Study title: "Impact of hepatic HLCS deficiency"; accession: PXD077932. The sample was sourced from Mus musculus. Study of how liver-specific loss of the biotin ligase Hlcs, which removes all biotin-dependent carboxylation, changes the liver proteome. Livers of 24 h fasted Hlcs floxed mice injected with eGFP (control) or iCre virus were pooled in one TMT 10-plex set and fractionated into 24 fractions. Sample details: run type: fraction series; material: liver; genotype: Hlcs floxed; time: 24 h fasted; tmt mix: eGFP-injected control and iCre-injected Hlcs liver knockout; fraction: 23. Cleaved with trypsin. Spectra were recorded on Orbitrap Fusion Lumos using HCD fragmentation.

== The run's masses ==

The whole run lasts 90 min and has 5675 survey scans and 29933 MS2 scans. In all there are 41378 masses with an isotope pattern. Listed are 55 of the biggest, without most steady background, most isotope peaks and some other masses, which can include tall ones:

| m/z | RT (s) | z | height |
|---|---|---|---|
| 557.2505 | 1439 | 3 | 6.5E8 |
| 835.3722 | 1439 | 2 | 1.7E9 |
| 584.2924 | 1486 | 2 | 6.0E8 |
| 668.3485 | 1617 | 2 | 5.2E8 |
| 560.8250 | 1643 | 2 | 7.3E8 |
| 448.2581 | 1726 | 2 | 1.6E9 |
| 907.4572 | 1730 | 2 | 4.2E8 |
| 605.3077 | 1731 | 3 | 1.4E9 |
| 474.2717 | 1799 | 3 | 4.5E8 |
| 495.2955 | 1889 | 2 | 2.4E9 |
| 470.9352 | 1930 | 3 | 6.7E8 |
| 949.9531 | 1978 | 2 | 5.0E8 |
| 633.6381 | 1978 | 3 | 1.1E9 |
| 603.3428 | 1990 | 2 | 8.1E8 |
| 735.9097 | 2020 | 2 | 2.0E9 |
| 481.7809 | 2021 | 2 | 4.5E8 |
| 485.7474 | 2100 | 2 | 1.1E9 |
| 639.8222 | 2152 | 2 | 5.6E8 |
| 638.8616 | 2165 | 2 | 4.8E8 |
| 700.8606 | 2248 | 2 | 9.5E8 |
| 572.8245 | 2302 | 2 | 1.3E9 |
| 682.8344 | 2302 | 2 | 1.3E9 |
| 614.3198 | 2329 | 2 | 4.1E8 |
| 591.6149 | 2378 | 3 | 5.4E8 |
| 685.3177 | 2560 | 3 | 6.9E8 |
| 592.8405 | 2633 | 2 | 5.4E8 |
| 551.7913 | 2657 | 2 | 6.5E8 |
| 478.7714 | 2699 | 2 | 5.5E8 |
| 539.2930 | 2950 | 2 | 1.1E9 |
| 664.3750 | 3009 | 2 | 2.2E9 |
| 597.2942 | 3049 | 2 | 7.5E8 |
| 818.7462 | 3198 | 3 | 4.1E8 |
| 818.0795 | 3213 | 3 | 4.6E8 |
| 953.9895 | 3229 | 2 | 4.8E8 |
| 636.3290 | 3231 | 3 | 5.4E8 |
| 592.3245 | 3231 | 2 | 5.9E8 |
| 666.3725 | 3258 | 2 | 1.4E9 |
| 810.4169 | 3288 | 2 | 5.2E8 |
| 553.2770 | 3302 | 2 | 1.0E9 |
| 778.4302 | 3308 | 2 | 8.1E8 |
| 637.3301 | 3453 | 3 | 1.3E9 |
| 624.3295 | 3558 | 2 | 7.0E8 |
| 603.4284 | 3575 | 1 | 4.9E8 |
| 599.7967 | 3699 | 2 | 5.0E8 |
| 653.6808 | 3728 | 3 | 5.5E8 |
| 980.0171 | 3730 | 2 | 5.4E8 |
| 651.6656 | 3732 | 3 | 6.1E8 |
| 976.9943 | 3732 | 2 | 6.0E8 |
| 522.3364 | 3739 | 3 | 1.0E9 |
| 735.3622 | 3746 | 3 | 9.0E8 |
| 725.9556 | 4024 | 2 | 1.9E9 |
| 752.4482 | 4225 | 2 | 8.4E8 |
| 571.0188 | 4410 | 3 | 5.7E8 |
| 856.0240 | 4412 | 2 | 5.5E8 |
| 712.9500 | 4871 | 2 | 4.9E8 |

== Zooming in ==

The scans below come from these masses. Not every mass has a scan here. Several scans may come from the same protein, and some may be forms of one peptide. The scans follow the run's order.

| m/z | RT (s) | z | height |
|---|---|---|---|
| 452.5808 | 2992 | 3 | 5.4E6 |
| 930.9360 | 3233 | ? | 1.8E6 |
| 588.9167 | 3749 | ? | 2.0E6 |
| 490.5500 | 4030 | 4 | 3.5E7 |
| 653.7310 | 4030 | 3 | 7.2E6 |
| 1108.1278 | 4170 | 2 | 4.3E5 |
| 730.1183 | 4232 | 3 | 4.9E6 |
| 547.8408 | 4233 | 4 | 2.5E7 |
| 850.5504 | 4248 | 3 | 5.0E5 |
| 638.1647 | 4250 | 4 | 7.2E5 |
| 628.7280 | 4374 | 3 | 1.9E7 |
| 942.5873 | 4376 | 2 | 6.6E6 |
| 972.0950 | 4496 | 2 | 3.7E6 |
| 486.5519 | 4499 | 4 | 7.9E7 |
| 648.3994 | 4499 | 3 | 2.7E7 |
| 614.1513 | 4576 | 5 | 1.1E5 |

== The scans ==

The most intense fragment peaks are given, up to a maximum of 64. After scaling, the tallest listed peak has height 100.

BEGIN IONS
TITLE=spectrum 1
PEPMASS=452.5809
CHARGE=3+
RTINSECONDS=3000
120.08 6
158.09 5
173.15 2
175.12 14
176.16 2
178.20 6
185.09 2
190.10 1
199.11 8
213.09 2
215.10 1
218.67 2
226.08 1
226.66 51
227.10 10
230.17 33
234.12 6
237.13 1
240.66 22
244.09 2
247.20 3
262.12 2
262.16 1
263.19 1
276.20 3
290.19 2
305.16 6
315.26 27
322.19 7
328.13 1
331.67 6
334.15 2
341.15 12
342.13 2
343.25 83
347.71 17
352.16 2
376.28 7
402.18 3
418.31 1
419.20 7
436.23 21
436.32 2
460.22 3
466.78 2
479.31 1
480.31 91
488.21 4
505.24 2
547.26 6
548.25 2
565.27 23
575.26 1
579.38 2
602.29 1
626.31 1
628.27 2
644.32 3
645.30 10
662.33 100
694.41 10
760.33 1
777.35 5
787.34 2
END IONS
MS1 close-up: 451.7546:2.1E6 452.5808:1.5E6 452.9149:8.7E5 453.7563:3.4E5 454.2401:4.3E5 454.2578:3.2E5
Candidate: [+229.1629]-LHVDPENFR (99%)
Protein: Beta-globin (Hbb-bs, A8DUK4) (or a close relative)
Annotated peaks:
662.33: y5
480.31: b2
343.25: b1
230.17: intact tag
315.26: a1
565.27: y4
240.66: b2²⁺
436.23: y3
347.71: b4²⁺
175.12: y1
341.15: internal-PEN
645.30: y5-NH3
694.41: b4
227.10: internal-PE
199.11: internal-PE-CO
419.20: y3-NH3
322.19: y2
120.08: Imm-F
547.26: y4-H2O
331.67: y5²⁺
305.16: y2-NH3
234.12: internal-NF-CO
777.35: y6
158.09: y1-NH3
488.21: internal-PENF
644.32: y5-H2O
262.12: internal-NF
579.38: b3
244.09: internal-EN
342.13: internal-DPE
548.25: y4-NH3
290.19: b3²⁺
352.16: internal-HVD
213.09: internal-DP
185.09: internal-DP-CO
215.10: internal-VD
760.33: y6-NH3
226.08: internal-EN-H2O
237.13: internal-HV

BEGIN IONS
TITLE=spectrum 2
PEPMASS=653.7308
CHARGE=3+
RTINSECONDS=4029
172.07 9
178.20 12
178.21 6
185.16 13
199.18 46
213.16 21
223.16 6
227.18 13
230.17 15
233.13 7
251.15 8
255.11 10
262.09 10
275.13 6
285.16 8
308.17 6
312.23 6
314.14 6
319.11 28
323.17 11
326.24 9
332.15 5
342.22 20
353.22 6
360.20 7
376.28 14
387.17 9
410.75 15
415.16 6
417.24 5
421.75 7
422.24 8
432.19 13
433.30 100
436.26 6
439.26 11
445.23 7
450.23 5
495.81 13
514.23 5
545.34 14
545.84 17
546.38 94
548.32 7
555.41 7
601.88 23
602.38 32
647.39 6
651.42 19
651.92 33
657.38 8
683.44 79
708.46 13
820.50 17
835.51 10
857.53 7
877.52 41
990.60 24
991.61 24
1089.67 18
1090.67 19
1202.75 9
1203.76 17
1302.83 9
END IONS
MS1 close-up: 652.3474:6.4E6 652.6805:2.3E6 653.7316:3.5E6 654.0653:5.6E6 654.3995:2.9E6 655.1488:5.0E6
Candidate: LLGNM[+15.9949]IVIVLGHHLGK[+229.1629] (99%)
Protein: Beta-globin (Hbb-bs, A8DUK4)
Annotated peaks:
433.30: y2
546.38: y3
683.44: y4
199.18: a2
877.52: y6
602.38: y9²⁺ 13C
319.11: internal-GNM[+15.9949]
991.61: y7 13C
990.60: y7
601.88: y9²⁺
213.16: internal-IV
342.22: y4²⁺
651.42: y10²⁺
1090.67: y8 13C
1089.67: y8
820.50: y5
545.84: y8²⁺ 13C
230.17: intact tag
410.75: y5²⁺
376.28: y1
545.34: y8²⁺
495.81: y7²⁺
432.19: internal-LGNM[+15.9949]
185.16: internal-IV-CO
227.18: b2
439.26: y6²⁺
262.09: internal-NM[+15.9949]
172.07: internal-GN
1202.75: y9
326.24: internal-IVI
251.15: internal-HL
285.16: internal-LGN
445.23: internal-LGHH
360.20: internal-M[+15.9949]IV
275.13: internal-HH
308.17: internal-LGH
312.23: internal-VIV
223.16: internal-HL-CO
332.15: internal-GHH

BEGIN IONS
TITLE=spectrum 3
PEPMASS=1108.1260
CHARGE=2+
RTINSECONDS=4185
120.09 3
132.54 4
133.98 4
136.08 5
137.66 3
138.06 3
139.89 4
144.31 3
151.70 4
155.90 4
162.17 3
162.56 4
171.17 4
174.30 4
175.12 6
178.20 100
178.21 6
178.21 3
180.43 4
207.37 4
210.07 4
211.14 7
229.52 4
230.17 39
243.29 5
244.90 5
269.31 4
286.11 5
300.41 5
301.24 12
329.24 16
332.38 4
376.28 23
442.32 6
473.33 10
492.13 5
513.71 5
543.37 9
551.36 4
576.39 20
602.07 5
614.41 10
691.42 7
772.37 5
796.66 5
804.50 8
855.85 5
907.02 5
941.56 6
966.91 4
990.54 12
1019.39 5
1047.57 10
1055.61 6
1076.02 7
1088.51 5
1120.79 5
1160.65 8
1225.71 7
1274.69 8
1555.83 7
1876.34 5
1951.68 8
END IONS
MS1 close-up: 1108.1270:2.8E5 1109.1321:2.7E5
Candidate: [+229.1629]-VITAFNDGLNHLDSLK[+229.1629] (99%)
Protein: Beta-globin (Hbb-bs, A8DUK4)
Annotated peaks:
230.17: intact tag
376.28: y1
576.39: y3
329.24: b1
990.54: b7
301.24: a1
1047.57: b8
614.41: b4
543.37: b3
1274.69: b10
804.50: y5
1160.65: b9
1225.71: y9
691.42: y4
442.32: b2
1055.61: y7
941.56: y6

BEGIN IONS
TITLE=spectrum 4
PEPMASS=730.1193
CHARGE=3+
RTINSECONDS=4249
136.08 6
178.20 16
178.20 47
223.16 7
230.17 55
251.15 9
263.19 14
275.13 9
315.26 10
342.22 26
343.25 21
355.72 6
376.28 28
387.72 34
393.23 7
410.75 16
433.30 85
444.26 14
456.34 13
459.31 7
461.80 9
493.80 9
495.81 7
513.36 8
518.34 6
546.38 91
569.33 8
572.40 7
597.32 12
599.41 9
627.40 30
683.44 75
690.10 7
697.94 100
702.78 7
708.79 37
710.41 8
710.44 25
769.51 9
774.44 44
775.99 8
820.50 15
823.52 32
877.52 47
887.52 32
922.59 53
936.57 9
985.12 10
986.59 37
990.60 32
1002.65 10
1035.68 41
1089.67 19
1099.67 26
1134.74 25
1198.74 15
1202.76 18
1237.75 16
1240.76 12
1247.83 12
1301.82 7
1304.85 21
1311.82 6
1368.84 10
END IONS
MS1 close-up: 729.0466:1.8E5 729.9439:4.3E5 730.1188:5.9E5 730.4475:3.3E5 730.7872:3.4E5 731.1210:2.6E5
Compared with scan 2, this peptide measures about 229.17 Da heavier. Recurring here: scan 2's y4²⁺, y5, y5²⁺, y6, y7, y7²⁺, y8 and y9. Shifted by that mass: scan 2's b2 to 456.34.
Candidate: [+229.1629]-LLGNM[+15.9949]IVIVLGHHLGK[+229.1629] (99%)
Protein: Beta-globin (Hbb-bs, A8DUK4)
Annotated peaks:
546.38: y3
433.30: y2
683.44: y4
230.17: intact tag
922.59: b7-CH4SO
877.52: y6
774.44: b5
1035.68: b8-CH4SO
986.59: b7
708.79: p-CH4SO³⁺
887.52: b6
990.60: y7
823.52: b6-CH4SO
627.40: b4
376.28: y1
342.22: y4²⁺
1099.67: b8
1134.74: b9-CH4SO
710.44: b5-CH4SO
343.25: b1
1304.85: b11-CH4SO
1089.67: y8
1202.76: y9
410.75: y5²⁺
820.50: y5
1198.74: b9
456.34: b2
1247.83: b10-CH4SO
315.26: a1
1368.84: b11
251.15: internal-HL
275.13: internal-HH
599.41: a4
513.36: b3
1301.82: y10
223.16: internal-HL-CO
495.81: y7²⁺
1311.82: b10

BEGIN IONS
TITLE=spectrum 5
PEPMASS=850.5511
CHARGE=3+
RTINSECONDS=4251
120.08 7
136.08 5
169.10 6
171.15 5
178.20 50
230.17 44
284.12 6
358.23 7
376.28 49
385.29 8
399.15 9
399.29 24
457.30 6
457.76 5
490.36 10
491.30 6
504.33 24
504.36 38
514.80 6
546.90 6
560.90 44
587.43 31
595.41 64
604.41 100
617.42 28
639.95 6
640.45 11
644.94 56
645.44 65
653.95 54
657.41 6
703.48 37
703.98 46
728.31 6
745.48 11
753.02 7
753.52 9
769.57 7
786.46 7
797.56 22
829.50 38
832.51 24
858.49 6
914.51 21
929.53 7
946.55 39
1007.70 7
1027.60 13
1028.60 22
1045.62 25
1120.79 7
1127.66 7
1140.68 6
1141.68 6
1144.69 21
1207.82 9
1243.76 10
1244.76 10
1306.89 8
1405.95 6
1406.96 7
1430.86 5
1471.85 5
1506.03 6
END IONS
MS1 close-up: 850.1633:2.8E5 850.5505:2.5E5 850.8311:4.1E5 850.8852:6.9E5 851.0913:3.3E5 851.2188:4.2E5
Candidate: [+229.1629]-K[+229.1629]PIPLLSVVVVNSQLQK[+229.1629] (99%)
Protein: Acyl-coenzyme A thioesterase THEM4 (Them4, Q3UUI3)
Annotated peaks:
604.41: b7²⁺
645.44: b8-H2O²⁺ 13C
595.41: b7-H2O²⁺
644.94: b8-H2O²⁺
653.95: b8²⁺
376.28: y1
703.98: b9²⁺ 13C
560.90: b6²⁺
230.17: intact tag
946.55: y6
504.36: b5²⁺
703.48: b9²⁺
587.43: b1
617.42: y3
1045.62: y7
504.33: y2
399.29: b3²⁺
832.51: y5
1028.60: y7-NH3
797.56: b3
1144.69: y8
745.48: y4
1244.76: y9 13C
1243.76: y9
1207.82: b7
753.52: b10²⁺ 13C
1306.89: b8
1007.70: b5
769.57: a3
929.53: y6-NH3
1120.79: b6
753.02: b10²⁺
1127.66: y8-NH3
1406.96: b9 13C
514.80: y7-NH3²⁺
1405.95: b9
Probably co-isolated: [+229.1629]-QVTVEAGILLTDLHPQLDK[+229.1629] [z=3] - b2 457.30, y2 491.30, b4 657.41, b5 786.46, y5 829.50, b7 914.51, b8 1027.60, b9 1140.68

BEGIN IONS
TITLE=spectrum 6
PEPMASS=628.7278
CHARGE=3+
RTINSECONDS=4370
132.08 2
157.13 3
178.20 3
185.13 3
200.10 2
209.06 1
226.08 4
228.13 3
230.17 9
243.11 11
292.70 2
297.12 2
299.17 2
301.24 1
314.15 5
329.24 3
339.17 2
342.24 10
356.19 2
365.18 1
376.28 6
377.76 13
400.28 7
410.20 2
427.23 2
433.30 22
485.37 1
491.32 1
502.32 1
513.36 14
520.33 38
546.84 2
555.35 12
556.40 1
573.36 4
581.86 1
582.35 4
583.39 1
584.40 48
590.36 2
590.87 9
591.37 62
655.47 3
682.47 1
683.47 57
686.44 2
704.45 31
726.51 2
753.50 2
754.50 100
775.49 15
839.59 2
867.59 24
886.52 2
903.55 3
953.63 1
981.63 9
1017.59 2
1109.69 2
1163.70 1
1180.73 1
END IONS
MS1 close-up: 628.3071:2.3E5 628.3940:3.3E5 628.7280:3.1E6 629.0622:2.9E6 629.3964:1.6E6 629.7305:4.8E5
Candidate: [+229.1629]-VAIAVAINQAIASGK[+229.1629] (99%)
Protein: Urocanate hydratase (Uroc1, Q8VC12)
Annotated peaks:
754.50: b6
591.37: y4
683.47: b5
584.40: b4
520.33: y3
704.45: y5
867.59: b7
433.30: y2
775.49: y6
513.36: b3
243.11: internal-NQ
981.63: b8
230.17: intact tag
400.28: b2
376.28: y1
314.15: internal-NQA
573.36: y4-H2O
228.13: internal-IN
329.24: b1
903.55: y7
157.13: internal-AI-CO
655.47: a5
185.13: internal-AI
356.19: internal-INQ
1017.59: y8
686.44: y5-H2O
299.17: internal-AIN
427.23: internal-AINQ
839.59: a7
1109.69: b9
726.51: a6
200.10: internal-QA
886.52: y7-NH3
1180.73: b10
1163.70: b10-NH3
301.24: a1
485.37: a3
502.32: y3-H2O
556.40: a4
953.63: a8

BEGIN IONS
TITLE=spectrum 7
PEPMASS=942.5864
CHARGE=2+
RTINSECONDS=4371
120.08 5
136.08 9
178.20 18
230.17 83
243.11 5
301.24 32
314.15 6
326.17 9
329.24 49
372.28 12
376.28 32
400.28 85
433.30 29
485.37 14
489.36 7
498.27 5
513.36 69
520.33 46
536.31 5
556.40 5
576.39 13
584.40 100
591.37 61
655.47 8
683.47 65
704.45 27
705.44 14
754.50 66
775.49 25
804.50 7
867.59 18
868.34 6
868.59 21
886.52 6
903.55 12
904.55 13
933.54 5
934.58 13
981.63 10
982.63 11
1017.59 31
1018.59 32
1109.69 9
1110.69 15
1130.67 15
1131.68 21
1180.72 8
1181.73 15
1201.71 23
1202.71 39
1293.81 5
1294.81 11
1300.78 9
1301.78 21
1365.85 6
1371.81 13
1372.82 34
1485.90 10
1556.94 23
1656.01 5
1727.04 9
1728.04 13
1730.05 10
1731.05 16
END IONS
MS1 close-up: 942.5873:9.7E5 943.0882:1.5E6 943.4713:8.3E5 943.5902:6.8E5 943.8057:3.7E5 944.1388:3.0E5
The same neutral mass as scan 6, at another charge and at about the same time. Shared peaks include that scan's y1, y2, y3, y4, y5, y6, y7 and y8.
Candidate: [+229.1629]-VAIAVAINQAIASGK[+229.1629] (99%)
Protein: Urocanate hydratase (Uroc1, Q8VC12)
Annotated peaks:
584.40: b4
400.28: b2
230.17: intact tag
513.36: b3
754.50: b6
683.47: b5
591.37: y4
329.24: b1
520.33: y3
376.28: y1
301.24: a1
1018.59: y8 13C
1017.59: y8
433.30: y2
704.45: y5
775.49: y6
1201.71: y10
867.59: b7
1130.67: y9
485.37: a3
1371.81: y12
904.55: y7 13C
903.55: y7
372.28: a2
982.63: b8 13C
981.63: b8
1109.69: b9
1300.78: y11
1180.72: b10
655.47: a5
886.52: y7-NH3
314.15: internal-NQA
1293.81: b11
556.40: a4
243.11: internal-NQ

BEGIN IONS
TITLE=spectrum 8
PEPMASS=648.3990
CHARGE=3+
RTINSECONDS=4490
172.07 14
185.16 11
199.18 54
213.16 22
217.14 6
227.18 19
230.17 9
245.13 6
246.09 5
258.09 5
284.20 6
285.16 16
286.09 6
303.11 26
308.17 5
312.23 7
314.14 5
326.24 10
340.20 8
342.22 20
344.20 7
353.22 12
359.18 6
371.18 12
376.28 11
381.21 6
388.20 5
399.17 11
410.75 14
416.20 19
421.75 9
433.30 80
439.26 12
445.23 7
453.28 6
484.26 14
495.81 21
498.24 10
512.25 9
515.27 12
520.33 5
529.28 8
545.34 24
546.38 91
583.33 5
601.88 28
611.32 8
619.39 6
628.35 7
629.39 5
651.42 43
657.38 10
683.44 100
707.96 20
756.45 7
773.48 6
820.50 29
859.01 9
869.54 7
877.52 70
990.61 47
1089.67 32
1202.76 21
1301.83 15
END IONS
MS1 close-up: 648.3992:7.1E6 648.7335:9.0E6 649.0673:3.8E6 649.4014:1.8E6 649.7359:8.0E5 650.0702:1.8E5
Relative to scan 2, this peptide measures about 16.00 Da lighter. Shared peaks include that scan's y6²⁺, y7, y7²⁺, y8, y8²⁺, y9, y9²⁺ and y10²⁺.
Candidate: LLGNMIVIVLGHHLGK[+229.1629] (99%)
Protein: Beta-globin (Hbb-bs, A8DUK4)
Annotated peaks:
683.44: y4
546.38: y3
433.30: y2
877.52: y6
199.18: a2
990.61: y7
651.42: y10²⁺
1089.67: y8
820.50: y5
601.88: y9²⁺
303.11: internal-GNM
545.34: y8²⁺
213.16: internal-IV
495.81: y7²⁺
1202.76: y9
342.22: y4²⁺
707.96: y11²⁺
416.20: internal-LGNM
227.18: b2
285.16: internal-LGN
1301.83: y10
410.75: y5²⁺
172.07: internal-GN
439.26: y6²⁺
185.16: internal-IV-CO
376.28: y1
326.24: internal-IVI
859.01: y14²⁺
230.17: intact tag
512.25: b5-NH3
529.28: b5
312.23: internal-VIV
344.20: internal-MIV
445.23: internal-LGHH
245.13: internal-MI
217.14: internal-MI-CO
381.21: b4-NH3
359.18: internal-NMI
773.48: y12²⁺
284.20: b3
308.17: internal-LGH
246.09: internal-NM

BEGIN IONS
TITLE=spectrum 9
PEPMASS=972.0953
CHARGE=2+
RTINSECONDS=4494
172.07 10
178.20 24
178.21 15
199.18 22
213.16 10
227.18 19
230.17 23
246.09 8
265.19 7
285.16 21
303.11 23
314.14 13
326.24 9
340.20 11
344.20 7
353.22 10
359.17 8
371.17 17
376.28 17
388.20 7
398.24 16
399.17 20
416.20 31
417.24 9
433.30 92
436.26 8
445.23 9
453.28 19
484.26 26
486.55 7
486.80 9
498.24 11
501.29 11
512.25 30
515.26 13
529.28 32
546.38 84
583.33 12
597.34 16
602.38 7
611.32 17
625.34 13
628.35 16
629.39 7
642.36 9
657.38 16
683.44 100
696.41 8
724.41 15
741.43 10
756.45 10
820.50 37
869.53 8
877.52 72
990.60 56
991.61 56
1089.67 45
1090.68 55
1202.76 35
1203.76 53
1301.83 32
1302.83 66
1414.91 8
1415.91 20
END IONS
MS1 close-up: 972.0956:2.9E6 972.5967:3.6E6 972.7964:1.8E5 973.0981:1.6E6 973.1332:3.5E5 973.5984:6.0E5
Same neutral mass as scan 8, at another charge and at about the same time. Shared peaks include that scan's y3, y4, y5, y6, y7, y8, y9 and y10.
Candidate: LLGNMIVIVLGHHLGK[+229.1629] (99%)
Protein: Beta-globin (Hbb-bs, A8DUK4)
Annotated peaks:
683.44: y4
433.30: y2
546.38: y3
877.52: y6
991.61: y7 13C
990.60: y7
1090.68: y8 13C
1089.67: y8
820.50: y5
1202.76: y9
1301.83: y10
529.28: b5
416.20: internal-LGNM
512.25: b5-NH3
230.17: intact tag
303.11: internal-GNM
199.18: a2
285.16: internal-LGN
227.18: b2
376.28: y1
398.24: b4
724.41: b7-NH3
625.34: b6-NH3
501.29: a5
741.43: b7
172.07: internal-GN
213.16: internal-IV
445.23: internal-LGHH
326.24: internal-IVI
642.36: b6
359.17: internal-NMI
1414.91: y11
246.09: internal-NM
344.20: internal-MIV

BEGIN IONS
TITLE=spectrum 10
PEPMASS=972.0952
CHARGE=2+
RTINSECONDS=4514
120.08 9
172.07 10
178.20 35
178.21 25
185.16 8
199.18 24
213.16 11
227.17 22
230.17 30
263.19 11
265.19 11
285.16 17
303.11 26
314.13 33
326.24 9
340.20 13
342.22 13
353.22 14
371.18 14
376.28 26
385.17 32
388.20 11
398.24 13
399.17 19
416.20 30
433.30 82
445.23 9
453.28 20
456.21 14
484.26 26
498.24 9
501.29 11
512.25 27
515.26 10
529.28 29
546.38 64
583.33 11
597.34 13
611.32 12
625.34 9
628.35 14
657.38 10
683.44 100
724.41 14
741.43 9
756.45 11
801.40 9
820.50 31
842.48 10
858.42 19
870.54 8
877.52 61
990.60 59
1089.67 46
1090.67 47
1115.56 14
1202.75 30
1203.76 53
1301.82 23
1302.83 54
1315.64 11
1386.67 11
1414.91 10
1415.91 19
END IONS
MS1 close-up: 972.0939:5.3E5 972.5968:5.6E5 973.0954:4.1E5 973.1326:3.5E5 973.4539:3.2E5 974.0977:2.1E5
The same precursor as scan 9 and at about the same time. The peaks in common include scan 9's y4, y5, y6, y7, y8, y9, y10 and y11.
Candidate: LLGNMIVIVLGHHLGK[+229.1629] (99%)
Protein: Beta-globin (Hbb-bs, A8DUK4)
Annotated peaks:
683.44: y4
433.30: y2
546.38: y3
877.52: y6
990.60: y7
1090.67: y8 13C
1089.67: y8
820.50: y5
230.17: intact tag
416.20: internal-LGNM
1202.75: y9
529.28: b5
512.25: b5-NH3
303.11: internal-GNM
376.28: y1
199.18: a2
1301.82: y10
227.17: b2
285.16: internal-LGN
724.41: b7-NH3
398.24: b4
213.16: internal-IV
501.29: a5
1414.91: y11
172.07: internal-GN
625.34: b6-NH3
445.23: internal-LGHH
326.24: internal-IVI
741.43: b7
185.16: internal-IV-CO

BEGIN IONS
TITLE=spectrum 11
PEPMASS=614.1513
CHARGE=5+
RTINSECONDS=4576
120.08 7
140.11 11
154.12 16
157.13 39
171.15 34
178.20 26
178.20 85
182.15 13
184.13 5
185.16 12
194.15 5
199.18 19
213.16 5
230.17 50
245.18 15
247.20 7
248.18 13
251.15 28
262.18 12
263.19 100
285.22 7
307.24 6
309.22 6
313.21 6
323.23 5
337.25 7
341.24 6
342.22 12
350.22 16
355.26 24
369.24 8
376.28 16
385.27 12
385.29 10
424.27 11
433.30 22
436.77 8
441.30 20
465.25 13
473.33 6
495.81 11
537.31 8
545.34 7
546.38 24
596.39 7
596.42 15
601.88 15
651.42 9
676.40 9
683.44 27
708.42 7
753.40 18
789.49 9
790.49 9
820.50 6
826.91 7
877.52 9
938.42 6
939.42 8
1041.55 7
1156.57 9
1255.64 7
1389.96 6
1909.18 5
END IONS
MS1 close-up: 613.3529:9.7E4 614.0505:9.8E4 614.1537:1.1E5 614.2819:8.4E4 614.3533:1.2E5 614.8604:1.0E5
Compared with scan 4, this peptide measures about 878.38 Da heavier. Recurring here: that scan's y1, y2, y3, y4, y4²⁺, y5, y6 and y7²⁺.
Candidate: LHVDPENFRLLGNM[+15.9949]IVIVLGHHLGK[+229.1629] (99%)
Protein: Beta-globin (Hbb-bs, A8DUK4)
Annotated peaks:
230.17: intact tag
251.15: b2
683.44: y4
546.38: y3
433.30: y2
753.40: b13²⁺
350.22: b3
376.28: y1
601.88: y9²⁺
465.25: b4
342.22: y4²⁺
495.81: y7²⁺
651.42: y10²⁺
877.52: y6
826.91: b14²⁺
120.08: Imm-F
545.34: y8²⁺
820.50: y5

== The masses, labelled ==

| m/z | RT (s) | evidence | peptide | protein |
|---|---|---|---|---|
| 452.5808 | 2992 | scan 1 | [+229.1629]-LHVDPENFR | Hbb-bs (or a close relative) |
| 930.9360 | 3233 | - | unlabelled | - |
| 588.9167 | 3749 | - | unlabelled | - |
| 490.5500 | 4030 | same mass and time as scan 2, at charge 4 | LLGNM[+15.9949]IVIVLGHHLGK[+229.1629] | Hbb-bs |
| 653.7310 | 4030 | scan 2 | LLGNM[+15.9949]IVIVLGHHLGK[+229.1629] | Hbb-bs |
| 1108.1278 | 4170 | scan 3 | [+229.1629]-VITAFNDGLNHLDSLK[+229.1629] | Hbb-bs |
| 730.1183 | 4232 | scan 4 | [+229.1629]-LLGNM[+15.9949]IVIVLGHHLGK[+229.1629] | Hbb-bs |
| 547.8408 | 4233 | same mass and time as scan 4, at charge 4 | [+229.1629]-LLGNM[+15.9949]IVIVLGHHLGK[+229.1629] | Hbb-bs |
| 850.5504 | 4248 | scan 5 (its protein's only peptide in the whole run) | [+229.1629]-K[+229.1629]PIPLLSVVVVNSQLQK[+229.1629] | Them4 (rests on one peptide) |
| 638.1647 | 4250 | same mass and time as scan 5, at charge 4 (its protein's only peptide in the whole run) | [+229.1629]-K[+229.1629]PIPLLSVVVVNSQLQK[+229.1629] | Them4 (rests on one peptide) |
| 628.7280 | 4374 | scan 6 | [+229.1629]-VAIAVAINQAIASGK[+229.1629] | Uroc1 |
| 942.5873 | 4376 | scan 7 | [+229.1629]-VAIAVAINQAIASGK[+229.1629] | Uroc1 |
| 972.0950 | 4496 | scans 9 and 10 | LLGNMIVIVLGHHLGK[+229.1629] | Hbb-bs |
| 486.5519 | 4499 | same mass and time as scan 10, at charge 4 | LLGNMIVIVLGHHLGK[+229.1629] | Hbb-bs |
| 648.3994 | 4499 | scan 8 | LLGNMIVIVLGHHLGK[+229.1629] | Hbb-bs |
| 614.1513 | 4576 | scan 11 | LHVDPENFRLLGNM[+15.9949]IVIVLGHHLGK[+229.1629] | Hbb-bs |

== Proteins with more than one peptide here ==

- Scans 1, 2, 3, 4, 8, 9, 10 and 11: 4 peptides of Beta-globin (Hbb-bs, A8DUK4). These scans cover residues 68-83 and 97-121 of its 147 residues. 1 of the peptides could also come from a close relative.